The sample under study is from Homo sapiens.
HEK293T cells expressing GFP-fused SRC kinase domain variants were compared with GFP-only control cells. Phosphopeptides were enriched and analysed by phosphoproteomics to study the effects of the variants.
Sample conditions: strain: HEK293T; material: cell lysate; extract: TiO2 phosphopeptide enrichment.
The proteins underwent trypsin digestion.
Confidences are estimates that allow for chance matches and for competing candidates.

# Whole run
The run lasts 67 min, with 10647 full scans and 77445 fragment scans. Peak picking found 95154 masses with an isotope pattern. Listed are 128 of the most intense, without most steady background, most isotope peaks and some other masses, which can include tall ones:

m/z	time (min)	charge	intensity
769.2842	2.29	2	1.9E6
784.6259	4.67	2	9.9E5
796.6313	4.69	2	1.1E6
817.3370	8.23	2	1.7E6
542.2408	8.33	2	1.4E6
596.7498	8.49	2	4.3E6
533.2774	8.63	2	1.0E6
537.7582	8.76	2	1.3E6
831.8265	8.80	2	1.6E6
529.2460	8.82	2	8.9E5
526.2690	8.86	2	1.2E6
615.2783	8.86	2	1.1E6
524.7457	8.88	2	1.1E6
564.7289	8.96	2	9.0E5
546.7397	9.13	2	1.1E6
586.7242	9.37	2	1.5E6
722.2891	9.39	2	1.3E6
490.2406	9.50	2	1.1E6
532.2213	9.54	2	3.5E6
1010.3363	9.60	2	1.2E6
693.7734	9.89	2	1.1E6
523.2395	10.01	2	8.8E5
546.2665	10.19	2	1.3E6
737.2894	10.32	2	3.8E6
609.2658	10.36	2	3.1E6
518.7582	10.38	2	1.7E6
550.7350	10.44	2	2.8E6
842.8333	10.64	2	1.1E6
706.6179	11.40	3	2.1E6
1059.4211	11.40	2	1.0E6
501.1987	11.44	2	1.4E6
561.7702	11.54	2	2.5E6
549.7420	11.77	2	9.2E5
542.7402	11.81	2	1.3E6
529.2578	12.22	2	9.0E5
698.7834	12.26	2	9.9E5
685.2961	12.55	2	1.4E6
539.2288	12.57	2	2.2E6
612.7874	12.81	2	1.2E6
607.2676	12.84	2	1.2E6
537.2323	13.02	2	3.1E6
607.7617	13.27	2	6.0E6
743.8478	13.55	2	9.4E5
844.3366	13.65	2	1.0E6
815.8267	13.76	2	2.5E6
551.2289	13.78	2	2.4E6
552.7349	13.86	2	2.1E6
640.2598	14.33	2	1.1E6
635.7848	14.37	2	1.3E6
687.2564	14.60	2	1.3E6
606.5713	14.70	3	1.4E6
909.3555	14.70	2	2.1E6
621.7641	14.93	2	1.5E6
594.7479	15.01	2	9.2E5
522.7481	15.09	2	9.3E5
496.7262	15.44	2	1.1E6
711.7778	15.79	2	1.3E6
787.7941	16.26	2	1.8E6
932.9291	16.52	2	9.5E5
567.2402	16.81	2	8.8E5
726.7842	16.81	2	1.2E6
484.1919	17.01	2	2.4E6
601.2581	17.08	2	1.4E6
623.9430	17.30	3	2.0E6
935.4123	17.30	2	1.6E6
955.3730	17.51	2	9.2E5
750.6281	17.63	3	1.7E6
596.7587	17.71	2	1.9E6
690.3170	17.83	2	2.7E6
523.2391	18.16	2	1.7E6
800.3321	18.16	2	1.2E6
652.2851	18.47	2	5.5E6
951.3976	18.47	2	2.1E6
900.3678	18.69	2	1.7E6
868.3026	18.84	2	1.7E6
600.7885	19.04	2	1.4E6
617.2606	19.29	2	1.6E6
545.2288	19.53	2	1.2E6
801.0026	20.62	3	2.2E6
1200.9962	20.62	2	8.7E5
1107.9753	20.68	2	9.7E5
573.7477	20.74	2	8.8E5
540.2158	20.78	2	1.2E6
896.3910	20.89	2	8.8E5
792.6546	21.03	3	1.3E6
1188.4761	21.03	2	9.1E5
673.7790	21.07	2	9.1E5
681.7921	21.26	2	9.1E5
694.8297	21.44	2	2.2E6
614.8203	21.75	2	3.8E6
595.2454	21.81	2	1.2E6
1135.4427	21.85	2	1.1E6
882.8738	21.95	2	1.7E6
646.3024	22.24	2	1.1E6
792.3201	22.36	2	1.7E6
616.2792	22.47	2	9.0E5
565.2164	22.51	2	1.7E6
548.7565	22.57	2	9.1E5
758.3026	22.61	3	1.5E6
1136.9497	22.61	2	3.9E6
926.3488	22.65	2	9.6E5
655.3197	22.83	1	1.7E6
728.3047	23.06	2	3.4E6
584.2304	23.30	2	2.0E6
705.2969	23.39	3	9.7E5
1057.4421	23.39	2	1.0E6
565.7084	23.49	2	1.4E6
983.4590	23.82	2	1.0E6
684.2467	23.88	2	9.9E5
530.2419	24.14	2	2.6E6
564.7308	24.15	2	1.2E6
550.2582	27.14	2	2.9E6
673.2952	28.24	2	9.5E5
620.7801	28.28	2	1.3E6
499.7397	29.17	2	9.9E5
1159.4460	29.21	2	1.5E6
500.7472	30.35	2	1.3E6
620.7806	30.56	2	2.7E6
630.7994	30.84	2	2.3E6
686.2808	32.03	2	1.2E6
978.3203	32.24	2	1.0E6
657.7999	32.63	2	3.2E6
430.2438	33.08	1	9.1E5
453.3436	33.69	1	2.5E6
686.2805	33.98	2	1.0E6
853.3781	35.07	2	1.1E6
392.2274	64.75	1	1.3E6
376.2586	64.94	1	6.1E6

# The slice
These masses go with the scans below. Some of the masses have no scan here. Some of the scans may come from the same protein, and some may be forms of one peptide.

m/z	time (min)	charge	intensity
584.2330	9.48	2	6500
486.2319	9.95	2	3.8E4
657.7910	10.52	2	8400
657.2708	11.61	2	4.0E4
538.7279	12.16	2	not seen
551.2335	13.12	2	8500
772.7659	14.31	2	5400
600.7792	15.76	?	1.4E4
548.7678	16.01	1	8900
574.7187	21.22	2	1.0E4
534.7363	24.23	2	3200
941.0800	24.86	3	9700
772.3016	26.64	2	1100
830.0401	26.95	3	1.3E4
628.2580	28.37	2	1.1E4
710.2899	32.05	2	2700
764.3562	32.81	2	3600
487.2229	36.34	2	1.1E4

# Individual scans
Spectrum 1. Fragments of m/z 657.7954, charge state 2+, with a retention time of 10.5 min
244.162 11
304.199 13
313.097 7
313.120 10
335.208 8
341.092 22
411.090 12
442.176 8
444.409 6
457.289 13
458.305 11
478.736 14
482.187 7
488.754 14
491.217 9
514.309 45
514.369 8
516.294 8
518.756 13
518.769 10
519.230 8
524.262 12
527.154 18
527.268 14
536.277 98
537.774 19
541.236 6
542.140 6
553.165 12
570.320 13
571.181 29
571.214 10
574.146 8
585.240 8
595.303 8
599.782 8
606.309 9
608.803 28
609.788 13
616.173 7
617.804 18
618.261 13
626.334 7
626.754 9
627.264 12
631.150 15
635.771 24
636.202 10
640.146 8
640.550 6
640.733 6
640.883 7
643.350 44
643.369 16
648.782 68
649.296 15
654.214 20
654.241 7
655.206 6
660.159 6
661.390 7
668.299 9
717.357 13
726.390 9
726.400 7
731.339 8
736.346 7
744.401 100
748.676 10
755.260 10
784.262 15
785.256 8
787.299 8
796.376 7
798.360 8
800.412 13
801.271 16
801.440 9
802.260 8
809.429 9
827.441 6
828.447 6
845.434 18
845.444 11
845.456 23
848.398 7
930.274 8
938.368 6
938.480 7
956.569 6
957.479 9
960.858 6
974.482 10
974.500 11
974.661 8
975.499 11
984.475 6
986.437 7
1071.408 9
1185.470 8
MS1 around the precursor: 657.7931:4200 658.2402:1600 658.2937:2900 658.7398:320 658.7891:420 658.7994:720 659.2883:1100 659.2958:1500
Peak assignments: y2 = 244.162, y4 = 457.289, y5 = 514.309, y6 = 643.350, y7 = 744.401, y8 = 845.444, y9 = 974.482, y10^2+ = 536.277, b2 = 341.092, b4 = 571.181, b6 = 801.271, b9 = 1071.408, y6-NH3 = 626.334, y7-H2O = 726.390, y8-H2O = 827.441, y9-NH3 = 957.479, y9-H2O^2+ = 478.736, y10-H2O^2+ = 527.268, b4-H2O = 553.165, b5-H2O = 654.214, a2 = 313.097, prec-H3PO4^2+ = 608.803, prec-H2O^2+ = 648.782, y8-H2O isotope = 828.447
Match: Y(ph)PETTEGGRPK, 0.99

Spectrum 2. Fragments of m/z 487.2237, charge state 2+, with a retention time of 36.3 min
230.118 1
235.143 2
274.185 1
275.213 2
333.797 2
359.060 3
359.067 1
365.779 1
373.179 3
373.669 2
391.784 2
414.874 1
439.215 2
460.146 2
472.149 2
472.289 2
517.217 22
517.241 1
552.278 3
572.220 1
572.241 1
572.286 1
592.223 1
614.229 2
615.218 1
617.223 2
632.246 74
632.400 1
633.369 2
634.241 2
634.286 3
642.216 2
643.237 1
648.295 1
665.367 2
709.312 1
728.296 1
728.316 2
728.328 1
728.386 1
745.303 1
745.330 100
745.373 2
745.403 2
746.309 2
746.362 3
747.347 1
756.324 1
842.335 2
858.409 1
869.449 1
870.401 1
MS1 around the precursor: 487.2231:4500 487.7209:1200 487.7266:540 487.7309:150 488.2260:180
Peak assignments: y2 = 274.185, y3 = 517.217, y4 = 632.246, y5 = 745.330, y6 = 858.409, y4-H2O = 614.229, y4-NH3 = 615.218, y5-NH3 = 728.296, b4-H2O = 439.215, DY(ph) internal = 359.067, IDY(ph) internal = 472.149
Match: DLIDY(ph)VR, 0.99

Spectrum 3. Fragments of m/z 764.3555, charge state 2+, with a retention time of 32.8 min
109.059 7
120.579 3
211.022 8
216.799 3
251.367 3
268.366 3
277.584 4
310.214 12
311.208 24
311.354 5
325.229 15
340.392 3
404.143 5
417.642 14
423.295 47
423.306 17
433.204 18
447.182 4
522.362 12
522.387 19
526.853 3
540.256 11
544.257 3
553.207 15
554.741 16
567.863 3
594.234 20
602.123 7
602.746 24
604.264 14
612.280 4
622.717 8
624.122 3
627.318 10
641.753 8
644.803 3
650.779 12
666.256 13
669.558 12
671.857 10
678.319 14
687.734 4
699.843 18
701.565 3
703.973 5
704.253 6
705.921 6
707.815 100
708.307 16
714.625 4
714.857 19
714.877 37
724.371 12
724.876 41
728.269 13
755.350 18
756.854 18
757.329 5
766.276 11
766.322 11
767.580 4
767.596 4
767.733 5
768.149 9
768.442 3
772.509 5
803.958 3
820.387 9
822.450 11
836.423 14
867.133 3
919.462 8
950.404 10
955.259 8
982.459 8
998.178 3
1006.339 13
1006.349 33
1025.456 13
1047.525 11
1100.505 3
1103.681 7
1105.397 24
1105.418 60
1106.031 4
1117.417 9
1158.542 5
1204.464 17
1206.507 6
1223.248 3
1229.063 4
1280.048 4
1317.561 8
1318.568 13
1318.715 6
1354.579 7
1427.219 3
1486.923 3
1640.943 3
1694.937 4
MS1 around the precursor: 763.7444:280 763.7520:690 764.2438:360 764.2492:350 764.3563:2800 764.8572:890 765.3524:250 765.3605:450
Peak assignments: y7 = 1006.349, y8 = 1105.418, y8^2+ = 553.207, y9 = 1204.464, y9^2+ = 602.746, y10 = 1317.561, y11^2+ = 707.815, b4 = 423.295, b5 = 522.362, b8 = 982.459, y9-NH3^2+ = 594.234, y10-NH3^2+ = 650.779, prec-H2O^2+ = 755.350, PLV internal = 310.214
Match: IPLVVY(ph)GC(cam)QNER, 0.99

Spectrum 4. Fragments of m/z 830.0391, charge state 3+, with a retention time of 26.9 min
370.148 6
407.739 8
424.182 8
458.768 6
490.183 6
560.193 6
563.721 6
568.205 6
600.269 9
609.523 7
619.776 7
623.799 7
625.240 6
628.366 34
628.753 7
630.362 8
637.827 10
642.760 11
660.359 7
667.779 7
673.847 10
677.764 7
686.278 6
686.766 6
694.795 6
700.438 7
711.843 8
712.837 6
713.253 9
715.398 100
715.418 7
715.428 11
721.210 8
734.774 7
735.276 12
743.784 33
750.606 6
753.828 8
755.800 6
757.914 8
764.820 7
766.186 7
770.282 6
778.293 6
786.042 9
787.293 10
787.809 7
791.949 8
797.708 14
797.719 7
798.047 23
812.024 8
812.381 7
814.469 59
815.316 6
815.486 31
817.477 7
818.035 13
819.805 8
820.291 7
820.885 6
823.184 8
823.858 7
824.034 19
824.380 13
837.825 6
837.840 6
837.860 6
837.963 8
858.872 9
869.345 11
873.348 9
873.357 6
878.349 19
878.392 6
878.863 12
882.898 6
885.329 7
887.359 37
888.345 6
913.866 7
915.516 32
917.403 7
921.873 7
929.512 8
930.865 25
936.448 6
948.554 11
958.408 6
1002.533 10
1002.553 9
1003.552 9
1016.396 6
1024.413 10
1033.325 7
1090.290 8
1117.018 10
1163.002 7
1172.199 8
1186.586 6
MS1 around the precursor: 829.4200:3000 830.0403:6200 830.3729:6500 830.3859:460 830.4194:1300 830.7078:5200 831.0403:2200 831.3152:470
Peak assignments: y6 = 628.366, y7 = 715.398, y8 = 814.469, y8^2+ = 407.739, y9 = 915.516, y10 = 1002.553, b7 = 885.329, b11^2+ = 642.760, b12^2+ = 686.278, b13^2+ = 743.784, b14^2+ = 787.293, b15^2+ = 837.825, b16^2+ = 887.359, b17^2+ = 930.865, y12-H2O = 1186.586, b9-H3PO4 = 958.408, b12-NH3^2+ = 677.764, b13-H3PO4^2+ = 694.795, b13-H2O^2+ = 734.774, b13-NH3^2+ = 735.276, b14-H2O^2+ = 778.293, b16-H2O^2+ = 878.349, b17-H2O^2+ = 921.873, b18-H3PO4^2+ = 917.403, b22-NH3^2+ = 1163.002, prec-H2O^3+ = 824.034, EET(ph)K internal = 568.205, y10 isotope = 1003.552
Match: EEET(ph)KTSNGDLSDSTVSADPVVK, 0.35; or EEETKTS(ph)NGDLSDSTVSADPVVK, 0.30; or EEETKT(ph)SNGDLSDSTVSADPVVK, 0.20; or EEETKTSNGDLS(ph)DSTVSADPVVK, 0.05
The doubt is over which residue is modified.

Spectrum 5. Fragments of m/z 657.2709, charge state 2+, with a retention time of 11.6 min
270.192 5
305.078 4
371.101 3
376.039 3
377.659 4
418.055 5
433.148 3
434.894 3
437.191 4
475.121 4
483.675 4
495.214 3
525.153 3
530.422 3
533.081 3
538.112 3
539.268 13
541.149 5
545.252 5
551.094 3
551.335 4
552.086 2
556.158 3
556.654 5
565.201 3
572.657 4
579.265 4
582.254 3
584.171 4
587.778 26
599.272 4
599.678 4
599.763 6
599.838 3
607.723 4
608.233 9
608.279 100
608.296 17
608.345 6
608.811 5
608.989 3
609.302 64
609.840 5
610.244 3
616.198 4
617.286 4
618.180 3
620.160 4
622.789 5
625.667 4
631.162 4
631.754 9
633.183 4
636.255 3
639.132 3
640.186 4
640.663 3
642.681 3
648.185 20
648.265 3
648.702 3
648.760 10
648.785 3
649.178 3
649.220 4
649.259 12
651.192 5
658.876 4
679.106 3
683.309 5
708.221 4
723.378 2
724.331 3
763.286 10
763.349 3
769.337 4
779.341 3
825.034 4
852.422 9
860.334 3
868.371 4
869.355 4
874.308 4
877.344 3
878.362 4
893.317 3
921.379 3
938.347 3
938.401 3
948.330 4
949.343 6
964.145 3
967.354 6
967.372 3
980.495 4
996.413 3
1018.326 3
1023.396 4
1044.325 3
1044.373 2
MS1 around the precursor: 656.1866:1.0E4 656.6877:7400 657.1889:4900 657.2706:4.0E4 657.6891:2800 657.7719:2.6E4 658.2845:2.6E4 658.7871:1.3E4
Peak assignments: y7 = 877.344, b2 = 270.192, b3 = 437.191, b7^2+ = 483.675, y6-NH3 = 617.286, b7-H3PO4 = 868.371, b7-H2O = 948.330, prec-H3PO4^2+ = 608.279, prec-H2O^2+ = 648.265, prec-NH3^2+ = 648.760
Match: RLS(ph)Y(ph)NTASNK, 0.85

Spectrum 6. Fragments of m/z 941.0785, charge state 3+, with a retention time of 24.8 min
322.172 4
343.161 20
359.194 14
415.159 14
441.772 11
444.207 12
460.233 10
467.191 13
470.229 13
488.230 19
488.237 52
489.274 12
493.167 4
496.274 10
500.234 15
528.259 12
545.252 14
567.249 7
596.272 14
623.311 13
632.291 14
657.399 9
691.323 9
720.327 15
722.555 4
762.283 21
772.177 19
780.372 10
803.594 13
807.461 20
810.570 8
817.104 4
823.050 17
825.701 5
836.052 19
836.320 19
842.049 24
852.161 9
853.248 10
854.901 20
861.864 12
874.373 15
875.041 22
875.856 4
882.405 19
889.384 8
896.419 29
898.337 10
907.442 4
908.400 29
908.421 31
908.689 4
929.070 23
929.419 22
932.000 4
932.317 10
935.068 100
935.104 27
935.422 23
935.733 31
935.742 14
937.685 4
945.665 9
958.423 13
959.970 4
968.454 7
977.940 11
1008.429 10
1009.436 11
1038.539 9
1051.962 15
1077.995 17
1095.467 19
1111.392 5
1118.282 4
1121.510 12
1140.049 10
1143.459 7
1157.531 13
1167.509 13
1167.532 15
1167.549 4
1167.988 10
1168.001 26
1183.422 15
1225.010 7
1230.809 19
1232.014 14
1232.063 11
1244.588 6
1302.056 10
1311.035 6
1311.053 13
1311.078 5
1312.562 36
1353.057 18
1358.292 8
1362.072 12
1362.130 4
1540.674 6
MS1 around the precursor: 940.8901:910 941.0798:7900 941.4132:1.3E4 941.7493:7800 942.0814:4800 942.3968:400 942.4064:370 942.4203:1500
Peak assignments: y7 = 780.372, y9 = 968.454, y18^2+ = 1008.429, y19^2+ = 1051.962, y20^2+ = 1095.467, y22^2+ = 1167.509, y23^2+ = 1232.014, y25^2+ = 1311.053, y25^3+ = 874.373, b4 = 359.194, b5 = 488.237, b6 = 545.252, b7 = 632.291, y25-H2O^2+ = 1302.056, y26-NH3^2+ = 1353.057, b5-H2O = 470.229, b10-H2O = 889.384, prec-H3PO4^3+ = 908.421, prec-H2O^3+ = 935.068
Match: VTGTEGSSSTLVDY(ph)TSTSSTGGS(ph)PVRK, 0.45; or VTGTEGSSSTLVDYTS(ph)TSSTGGS(ph)PVRK, 0.15; or VTGTEGSSSTLVDYTSTS(ph)STGGS(ph)PVRK, 0.10; or VTGTEGSSSTLVDYT(ph)STSSTGGS(ph)PVRK, 0.05
The doubt is over which residue is modified.

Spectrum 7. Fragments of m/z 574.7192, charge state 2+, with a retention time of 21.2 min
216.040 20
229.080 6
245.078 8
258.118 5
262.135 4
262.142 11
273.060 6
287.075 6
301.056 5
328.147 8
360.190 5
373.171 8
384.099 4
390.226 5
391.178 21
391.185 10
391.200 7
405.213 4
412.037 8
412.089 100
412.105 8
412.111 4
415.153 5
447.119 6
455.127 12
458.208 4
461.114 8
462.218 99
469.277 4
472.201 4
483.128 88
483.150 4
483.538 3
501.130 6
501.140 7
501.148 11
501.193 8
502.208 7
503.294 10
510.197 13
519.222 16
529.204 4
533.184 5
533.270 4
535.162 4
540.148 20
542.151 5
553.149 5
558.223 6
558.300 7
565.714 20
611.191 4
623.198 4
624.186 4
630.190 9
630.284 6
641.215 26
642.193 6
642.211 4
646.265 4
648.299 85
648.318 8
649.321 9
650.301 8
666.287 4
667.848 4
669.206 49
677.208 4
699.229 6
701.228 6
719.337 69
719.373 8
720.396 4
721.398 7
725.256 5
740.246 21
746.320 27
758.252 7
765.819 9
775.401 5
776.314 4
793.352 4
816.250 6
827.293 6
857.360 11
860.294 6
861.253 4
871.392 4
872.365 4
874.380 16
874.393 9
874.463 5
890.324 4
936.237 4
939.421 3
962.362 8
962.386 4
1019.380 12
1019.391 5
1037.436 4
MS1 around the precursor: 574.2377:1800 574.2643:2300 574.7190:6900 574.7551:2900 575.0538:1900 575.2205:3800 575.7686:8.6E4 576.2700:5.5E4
Peak assignments: y2 = 262.142, y3 = 391.185, y4 = 462.218, y5 = 648.299, y6 = 719.337, y7 = 962.362, y8 = 1019.391, y8^2+ = 510.197, b4 = 501.140, b6 = 758.252, y3-H2O = 373.171, y5-H2O = 630.284, y8-H2O^2+ = 501.193, b3-H2O = 412.089, b4-H2O = 483.128, b5-H2O = 669.206, b6-H2O = 740.246, prec-H2O^2+ = 565.714, ED internal = 245.078, immonium Y(ph) = 216.040
Match: EGY(ph)AWAEDK, 0.99

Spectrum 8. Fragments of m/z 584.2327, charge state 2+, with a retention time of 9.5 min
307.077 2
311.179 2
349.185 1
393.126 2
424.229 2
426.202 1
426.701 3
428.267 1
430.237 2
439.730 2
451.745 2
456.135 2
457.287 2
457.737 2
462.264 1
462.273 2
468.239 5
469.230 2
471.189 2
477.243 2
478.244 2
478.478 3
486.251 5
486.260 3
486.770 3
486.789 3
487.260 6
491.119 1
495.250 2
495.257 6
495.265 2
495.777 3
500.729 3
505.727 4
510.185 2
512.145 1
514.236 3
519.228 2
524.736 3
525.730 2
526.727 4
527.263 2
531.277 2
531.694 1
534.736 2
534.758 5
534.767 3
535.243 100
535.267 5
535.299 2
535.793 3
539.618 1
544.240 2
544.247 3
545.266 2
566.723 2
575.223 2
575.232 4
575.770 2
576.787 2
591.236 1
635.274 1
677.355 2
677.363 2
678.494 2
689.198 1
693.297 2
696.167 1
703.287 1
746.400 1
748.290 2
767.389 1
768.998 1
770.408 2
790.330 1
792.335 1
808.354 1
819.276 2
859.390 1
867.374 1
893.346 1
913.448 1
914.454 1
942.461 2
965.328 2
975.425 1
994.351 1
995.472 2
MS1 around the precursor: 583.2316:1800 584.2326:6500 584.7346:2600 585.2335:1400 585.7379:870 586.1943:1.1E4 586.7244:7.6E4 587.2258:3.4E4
Peak assignments: y3 = 349.185, y4 = 462.264, y6 = 677.355, y8^2+ = 500.729, b6 = 819.276, y8-H3PO4^2+ = 451.745, b2-NH3 = 307.077, b3-H3PO4 = 393.126, prec-H3PO4^2+ = 535.243, prec-H2O^2+ = 575.223
Match: S(ph)RS(ph)SQLSSR, 0.90

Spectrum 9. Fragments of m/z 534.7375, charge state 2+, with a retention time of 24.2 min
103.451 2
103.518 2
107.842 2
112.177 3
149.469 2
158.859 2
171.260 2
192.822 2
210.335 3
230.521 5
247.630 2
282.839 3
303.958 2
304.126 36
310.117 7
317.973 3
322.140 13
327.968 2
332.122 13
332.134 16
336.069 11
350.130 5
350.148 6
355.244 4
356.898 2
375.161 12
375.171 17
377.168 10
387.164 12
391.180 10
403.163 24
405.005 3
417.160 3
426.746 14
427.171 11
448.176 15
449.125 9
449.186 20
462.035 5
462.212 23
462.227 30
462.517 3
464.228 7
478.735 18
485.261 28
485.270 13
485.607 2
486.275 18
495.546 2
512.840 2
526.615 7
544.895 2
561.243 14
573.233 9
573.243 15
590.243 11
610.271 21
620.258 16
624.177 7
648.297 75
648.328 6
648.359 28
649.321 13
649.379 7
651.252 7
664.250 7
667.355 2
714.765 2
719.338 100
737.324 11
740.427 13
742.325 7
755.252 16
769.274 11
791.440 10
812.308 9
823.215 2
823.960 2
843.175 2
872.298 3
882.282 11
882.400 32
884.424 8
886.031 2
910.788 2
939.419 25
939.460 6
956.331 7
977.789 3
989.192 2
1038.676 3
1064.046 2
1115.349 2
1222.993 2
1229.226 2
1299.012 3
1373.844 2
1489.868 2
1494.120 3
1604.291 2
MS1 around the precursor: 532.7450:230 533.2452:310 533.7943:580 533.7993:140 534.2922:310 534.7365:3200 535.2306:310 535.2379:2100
Compared with scan 7, this peptide measures about 79.96 Da lighter. Recurring here: that scan's y3, y4, y5 and y6. Moved by the same mass: that scan's y7 to 882.400, y8 to 939.419.
Peak assignments: y3 = 391.180, y4 = 462.227, y5 = 648.297, y6 = 719.338, y7 = 882.400, y8 = 939.419, b3 = 350.130, b3-H2O = 332.122, b4-H2O = 403.163, a3 = 322.140, WAE internal = 387.164
Match: EGYAWAEDK, 0.99

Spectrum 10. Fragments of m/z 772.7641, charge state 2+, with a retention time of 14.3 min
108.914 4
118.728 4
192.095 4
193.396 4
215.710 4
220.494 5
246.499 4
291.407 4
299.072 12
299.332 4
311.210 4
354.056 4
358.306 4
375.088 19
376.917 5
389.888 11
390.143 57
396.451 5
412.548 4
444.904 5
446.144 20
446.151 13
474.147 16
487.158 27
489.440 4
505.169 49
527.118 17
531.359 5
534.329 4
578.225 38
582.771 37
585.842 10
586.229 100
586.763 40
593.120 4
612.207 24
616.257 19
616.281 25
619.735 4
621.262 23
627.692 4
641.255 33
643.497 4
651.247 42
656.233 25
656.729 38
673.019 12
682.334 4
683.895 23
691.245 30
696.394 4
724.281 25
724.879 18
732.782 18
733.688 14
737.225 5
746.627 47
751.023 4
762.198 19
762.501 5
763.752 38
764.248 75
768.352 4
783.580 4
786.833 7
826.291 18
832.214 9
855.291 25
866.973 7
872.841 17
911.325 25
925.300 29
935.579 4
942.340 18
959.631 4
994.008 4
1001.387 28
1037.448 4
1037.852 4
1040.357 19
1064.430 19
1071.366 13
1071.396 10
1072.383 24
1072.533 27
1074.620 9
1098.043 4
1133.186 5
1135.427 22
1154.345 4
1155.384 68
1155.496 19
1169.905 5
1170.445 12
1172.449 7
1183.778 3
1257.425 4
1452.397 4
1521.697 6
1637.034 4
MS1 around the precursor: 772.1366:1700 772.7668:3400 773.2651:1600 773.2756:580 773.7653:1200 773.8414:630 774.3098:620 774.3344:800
Peak assignments: y2 = 390.143, y3 = 505.169, y5 = 691.245, y7 = 942.340, y8 = 1071.366, y9 = 1170.445, y10^2+ = 651.247, b3 = 474.147, b7 = 911.325, b8 = 1040.357, b9 = 1155.384, y3-H2O = 487.158, y7-NH3 = 925.300, a3 = 446.151, prec-H2O^2+ = 763.752, prec-NH3^2+ = 764.248
Match: Y(ph)MVENHGEDY(ph)K, 0.99

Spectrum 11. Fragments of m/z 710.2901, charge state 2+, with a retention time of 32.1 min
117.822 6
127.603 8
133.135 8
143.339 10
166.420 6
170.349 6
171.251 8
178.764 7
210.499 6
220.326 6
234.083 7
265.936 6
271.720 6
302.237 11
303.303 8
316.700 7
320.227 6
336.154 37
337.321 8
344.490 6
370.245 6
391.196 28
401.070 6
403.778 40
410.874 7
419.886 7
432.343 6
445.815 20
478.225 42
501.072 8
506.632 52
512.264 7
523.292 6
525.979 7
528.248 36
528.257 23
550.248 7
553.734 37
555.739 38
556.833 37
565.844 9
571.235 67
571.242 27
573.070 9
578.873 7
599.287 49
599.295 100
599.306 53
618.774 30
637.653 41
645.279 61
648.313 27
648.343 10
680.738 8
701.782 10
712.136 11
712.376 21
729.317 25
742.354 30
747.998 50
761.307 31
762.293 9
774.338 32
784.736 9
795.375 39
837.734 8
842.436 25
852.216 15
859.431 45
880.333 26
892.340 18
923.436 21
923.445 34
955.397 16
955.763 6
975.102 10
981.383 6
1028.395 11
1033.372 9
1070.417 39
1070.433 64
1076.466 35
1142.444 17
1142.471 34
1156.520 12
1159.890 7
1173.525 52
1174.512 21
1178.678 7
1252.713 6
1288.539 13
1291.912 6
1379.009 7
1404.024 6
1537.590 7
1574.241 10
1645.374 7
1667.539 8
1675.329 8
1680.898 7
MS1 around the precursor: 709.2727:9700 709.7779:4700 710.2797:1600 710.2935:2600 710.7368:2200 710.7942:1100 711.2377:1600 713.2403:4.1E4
Peak assignments: y3 = 391.196, y4 = 528.257, y5 = 599.287, y6 = 712.376, y7 = 955.397, y8 = 1070.433, y9^2+ = 571.235, y10 = 1288.539, b7 = 892.340, prec-NH3^2+ = 701.782
Match: MFADY(ph)LAHESR, 0.99

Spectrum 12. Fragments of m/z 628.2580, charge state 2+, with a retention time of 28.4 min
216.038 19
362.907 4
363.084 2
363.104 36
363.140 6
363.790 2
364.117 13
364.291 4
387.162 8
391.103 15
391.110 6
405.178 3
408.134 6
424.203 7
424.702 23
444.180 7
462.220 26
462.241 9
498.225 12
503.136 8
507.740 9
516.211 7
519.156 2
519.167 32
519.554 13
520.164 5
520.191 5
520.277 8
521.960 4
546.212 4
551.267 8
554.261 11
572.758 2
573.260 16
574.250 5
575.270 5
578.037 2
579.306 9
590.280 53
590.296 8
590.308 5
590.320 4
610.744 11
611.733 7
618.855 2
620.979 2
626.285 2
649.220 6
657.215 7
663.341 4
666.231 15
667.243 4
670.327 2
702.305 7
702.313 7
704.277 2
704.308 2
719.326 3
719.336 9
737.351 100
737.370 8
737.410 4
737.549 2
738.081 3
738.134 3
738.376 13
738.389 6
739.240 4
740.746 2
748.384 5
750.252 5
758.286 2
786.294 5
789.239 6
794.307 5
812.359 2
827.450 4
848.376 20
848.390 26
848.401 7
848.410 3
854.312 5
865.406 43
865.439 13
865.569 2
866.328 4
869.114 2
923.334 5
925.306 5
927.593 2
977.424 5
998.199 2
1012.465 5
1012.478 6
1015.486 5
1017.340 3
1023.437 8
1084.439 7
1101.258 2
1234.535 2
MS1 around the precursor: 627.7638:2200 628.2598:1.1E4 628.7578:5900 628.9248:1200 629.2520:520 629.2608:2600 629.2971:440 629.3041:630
Peak assignments: y4 = 462.220, y5 = 590.280, y6 = 737.351, y7 = 865.406, y8 = 1012.478, b2 = 391.103, b3 = 519.167, b4 = 666.231, b5 = 794.307, b6 = 923.334, y5-NH3 = 573.260, y6-H2O = 719.336, y7-NH3 = 848.376, y7-H2O^2+ = 424.203, y8-NH3^2+ = 498.225, a1 = 216.038, a2 = 363.104, FQE internal = 405.178
Match: Y(ph)FQFQEEGK, 0.99

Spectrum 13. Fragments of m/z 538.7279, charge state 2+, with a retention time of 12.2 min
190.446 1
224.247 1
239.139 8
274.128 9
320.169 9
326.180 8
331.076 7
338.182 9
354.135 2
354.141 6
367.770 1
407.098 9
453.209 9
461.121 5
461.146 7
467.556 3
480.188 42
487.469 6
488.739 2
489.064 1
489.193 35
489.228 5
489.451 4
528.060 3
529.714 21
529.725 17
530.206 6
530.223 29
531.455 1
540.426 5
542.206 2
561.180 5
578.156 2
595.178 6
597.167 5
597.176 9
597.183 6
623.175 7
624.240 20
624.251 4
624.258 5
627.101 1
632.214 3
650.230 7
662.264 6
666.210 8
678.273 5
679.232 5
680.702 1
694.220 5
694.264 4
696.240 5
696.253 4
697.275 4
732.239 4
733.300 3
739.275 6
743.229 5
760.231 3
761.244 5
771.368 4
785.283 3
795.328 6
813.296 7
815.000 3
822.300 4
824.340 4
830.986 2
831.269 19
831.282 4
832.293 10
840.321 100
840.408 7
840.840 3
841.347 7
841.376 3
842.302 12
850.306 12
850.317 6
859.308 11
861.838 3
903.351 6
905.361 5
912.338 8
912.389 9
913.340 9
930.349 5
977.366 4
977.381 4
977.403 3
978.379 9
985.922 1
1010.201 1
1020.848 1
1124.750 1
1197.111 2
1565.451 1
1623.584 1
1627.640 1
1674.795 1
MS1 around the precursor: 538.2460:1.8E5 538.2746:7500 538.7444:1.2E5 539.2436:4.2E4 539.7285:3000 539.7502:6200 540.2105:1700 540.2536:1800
Peak assignments: y4 = 624.240, y5 = 739.275, y6 = 840.321, y7 = 977.381, y7^2+ = 489.193, b3 = 338.182, b4 = 453.209, b5 = 696.240, b6 = 859.308, b7 = 930.349, y6-H2O = 822.300, y7-H2O^2+ = 480.188, b3-H2O = 320.169, b7-H2O = 912.338, prec-H2O^2+ = 529.725, prec-NH3^2+ = 530.206, HTD internal = 354.141, HTDY(ph) internal = 597.176, TDY(ph)Y internal = 623.175
Match: VHTDY(ph)YAK, 0.90; or VHTDYY(ph)AK, 0.10
The doubt is over which residue is modified.

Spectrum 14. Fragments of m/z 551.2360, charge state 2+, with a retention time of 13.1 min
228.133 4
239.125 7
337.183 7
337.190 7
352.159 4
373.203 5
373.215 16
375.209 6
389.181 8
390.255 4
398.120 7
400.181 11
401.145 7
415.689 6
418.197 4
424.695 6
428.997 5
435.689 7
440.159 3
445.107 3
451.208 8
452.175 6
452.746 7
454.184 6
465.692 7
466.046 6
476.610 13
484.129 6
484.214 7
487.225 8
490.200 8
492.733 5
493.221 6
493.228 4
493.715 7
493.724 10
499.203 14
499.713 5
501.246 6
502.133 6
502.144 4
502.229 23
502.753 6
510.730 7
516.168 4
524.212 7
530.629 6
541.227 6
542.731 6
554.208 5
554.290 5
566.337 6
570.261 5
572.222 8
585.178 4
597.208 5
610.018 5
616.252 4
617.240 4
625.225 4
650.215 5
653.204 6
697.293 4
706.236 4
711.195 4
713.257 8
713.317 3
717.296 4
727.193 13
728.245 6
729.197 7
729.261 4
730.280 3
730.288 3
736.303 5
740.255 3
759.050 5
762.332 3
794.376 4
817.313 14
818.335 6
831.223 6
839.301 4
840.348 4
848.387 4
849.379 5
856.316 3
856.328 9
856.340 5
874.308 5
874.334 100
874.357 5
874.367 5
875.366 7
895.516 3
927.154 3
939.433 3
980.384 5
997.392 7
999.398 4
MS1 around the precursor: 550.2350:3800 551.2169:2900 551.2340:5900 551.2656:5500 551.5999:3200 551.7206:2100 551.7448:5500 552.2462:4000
Peak assignments: y3 = 373.203, y5 = 730.280, y6 = 817.313, y7 = 874.334, b2 = 228.133, b6 = 729.261, y5-NH3 = 713.257, y7-H2O = 856.328, GSNY(ph) internal = 502.133
Match: NIGSNY(ph)PEK, 0.99

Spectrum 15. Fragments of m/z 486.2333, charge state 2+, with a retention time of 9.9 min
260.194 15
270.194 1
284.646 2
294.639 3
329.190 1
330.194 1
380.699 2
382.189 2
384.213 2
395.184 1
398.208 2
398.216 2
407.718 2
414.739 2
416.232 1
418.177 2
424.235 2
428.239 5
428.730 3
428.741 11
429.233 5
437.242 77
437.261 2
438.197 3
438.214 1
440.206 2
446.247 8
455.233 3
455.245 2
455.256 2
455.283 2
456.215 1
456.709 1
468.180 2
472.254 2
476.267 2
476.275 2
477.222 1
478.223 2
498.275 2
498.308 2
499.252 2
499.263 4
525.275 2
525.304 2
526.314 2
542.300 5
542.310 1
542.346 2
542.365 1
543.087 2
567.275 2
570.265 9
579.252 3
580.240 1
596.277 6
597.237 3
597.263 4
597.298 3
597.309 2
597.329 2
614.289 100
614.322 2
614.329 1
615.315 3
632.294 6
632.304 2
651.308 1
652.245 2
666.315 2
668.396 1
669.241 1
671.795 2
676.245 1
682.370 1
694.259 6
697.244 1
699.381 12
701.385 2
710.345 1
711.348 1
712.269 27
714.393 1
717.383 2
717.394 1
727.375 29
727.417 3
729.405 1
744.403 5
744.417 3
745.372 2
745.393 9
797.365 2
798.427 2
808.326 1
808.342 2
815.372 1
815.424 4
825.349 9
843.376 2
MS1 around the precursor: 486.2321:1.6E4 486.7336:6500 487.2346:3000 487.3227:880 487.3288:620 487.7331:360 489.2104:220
Peak assignments: y2 = 260.194, y4 = 476.275, b3 = 329.190, b5 = 597.237, b6 = 712.269, b7 = 825.349, y7-H3PO4 = 717.383, b4-H3PO4 = 398.216, b5-H3PO4 = 499.263, b6-H3PO4 = 614.289, b6-H2O = 694.259, b7-H3PO4 = 727.375, b7-NH3 = 808.326, prec-H3PO4^2+ = 437.242, prec-H2O^2+ = 477.222
Match: RTAS(ph)TDLK, 0.85; or RT(ph)ASTDLK, 0.05; or RTAST(ph)DLK, 0.05
The doubt is over which residue is modified.

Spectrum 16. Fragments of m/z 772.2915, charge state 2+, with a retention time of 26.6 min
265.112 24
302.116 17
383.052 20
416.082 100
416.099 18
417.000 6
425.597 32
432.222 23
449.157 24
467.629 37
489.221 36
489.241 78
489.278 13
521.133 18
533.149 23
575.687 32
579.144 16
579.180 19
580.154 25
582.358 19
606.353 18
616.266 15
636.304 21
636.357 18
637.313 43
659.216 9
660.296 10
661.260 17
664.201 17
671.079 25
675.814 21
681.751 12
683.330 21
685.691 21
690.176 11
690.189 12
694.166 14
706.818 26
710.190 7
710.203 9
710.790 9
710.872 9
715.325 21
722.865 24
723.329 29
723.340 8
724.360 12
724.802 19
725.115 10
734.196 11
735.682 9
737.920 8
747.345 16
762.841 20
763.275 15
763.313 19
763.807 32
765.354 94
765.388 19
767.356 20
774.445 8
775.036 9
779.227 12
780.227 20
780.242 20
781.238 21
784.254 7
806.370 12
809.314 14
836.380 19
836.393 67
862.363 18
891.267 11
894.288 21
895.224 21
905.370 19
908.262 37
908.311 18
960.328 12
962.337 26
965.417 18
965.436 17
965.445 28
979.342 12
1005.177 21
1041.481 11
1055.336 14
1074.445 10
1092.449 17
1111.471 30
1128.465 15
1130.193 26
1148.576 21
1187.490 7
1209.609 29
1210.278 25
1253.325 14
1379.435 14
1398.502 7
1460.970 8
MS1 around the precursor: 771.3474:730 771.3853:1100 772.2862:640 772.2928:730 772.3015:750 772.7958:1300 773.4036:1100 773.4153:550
Peak assignments: y3 = 432.222, y4 = 489.241, y5 = 636.304, y6 = 765.354, y7 = 836.393, y8 = 965.436, b3 = 416.082, b4 = 579.144, b6 = 779.227, b7 = 908.262, b8 = 1055.336, y6-H2O = 747.345, y9-NH3 = 1111.471, b5-H2O = 690.176, prec-H2O^2+ = 763.275
Match: DGY(ph)YEAEFGQER, 0.98

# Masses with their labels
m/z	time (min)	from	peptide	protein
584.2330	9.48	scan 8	S(ph)RS(ph)SQLSSR	INCENP
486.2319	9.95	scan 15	RTAS(ph)TDLK (site uncertain)	RAB11FIP1
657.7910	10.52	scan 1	Y(ph)PETTEGGRPK	POLR2A
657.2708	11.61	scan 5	RLS(ph)Y(ph)NTASNK	RPL34
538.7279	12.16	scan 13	VHTDY(ph)YAK (site uncertain)	CTDP1
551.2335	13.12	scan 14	NIGSNY(ph)PEK	RBBP6
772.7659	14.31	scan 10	Y(ph)MVENHGEDY(ph)K	NOP16
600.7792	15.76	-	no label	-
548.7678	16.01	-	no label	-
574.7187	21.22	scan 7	EGY(ph)AWAEDK	RTCB
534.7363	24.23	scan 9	EGYAWAEDK	RTCB
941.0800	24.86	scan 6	VTGTEGSSSTLVDY(ph)TSTSSTGGS(ph)PVRK (only a guess)	RBBP6, if the peptide is right
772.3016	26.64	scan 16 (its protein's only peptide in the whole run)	DGY(ph)YEAEFGQER	REL (rests on one peptide)
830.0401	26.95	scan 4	EEET(ph)KTSNGDLSDSTVSADPVVK (site uncertain)	WASHC4
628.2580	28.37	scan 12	Y(ph)FQFQEEGK	ARPC2
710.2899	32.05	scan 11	MFADY(ph)LAHESR	COPE
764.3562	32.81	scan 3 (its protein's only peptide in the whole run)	IPLVVY(ph)GC(cam)QNER	ADAT2 (rests on one peptide)
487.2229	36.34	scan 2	DLIDY(ph)VR	NOP16

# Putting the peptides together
- Scans 2 and 10: 2 peptides of Nucleolar protein 16 (NOP16, Q9Y3C1). These scans cover residues 114-131 of its 178 residues.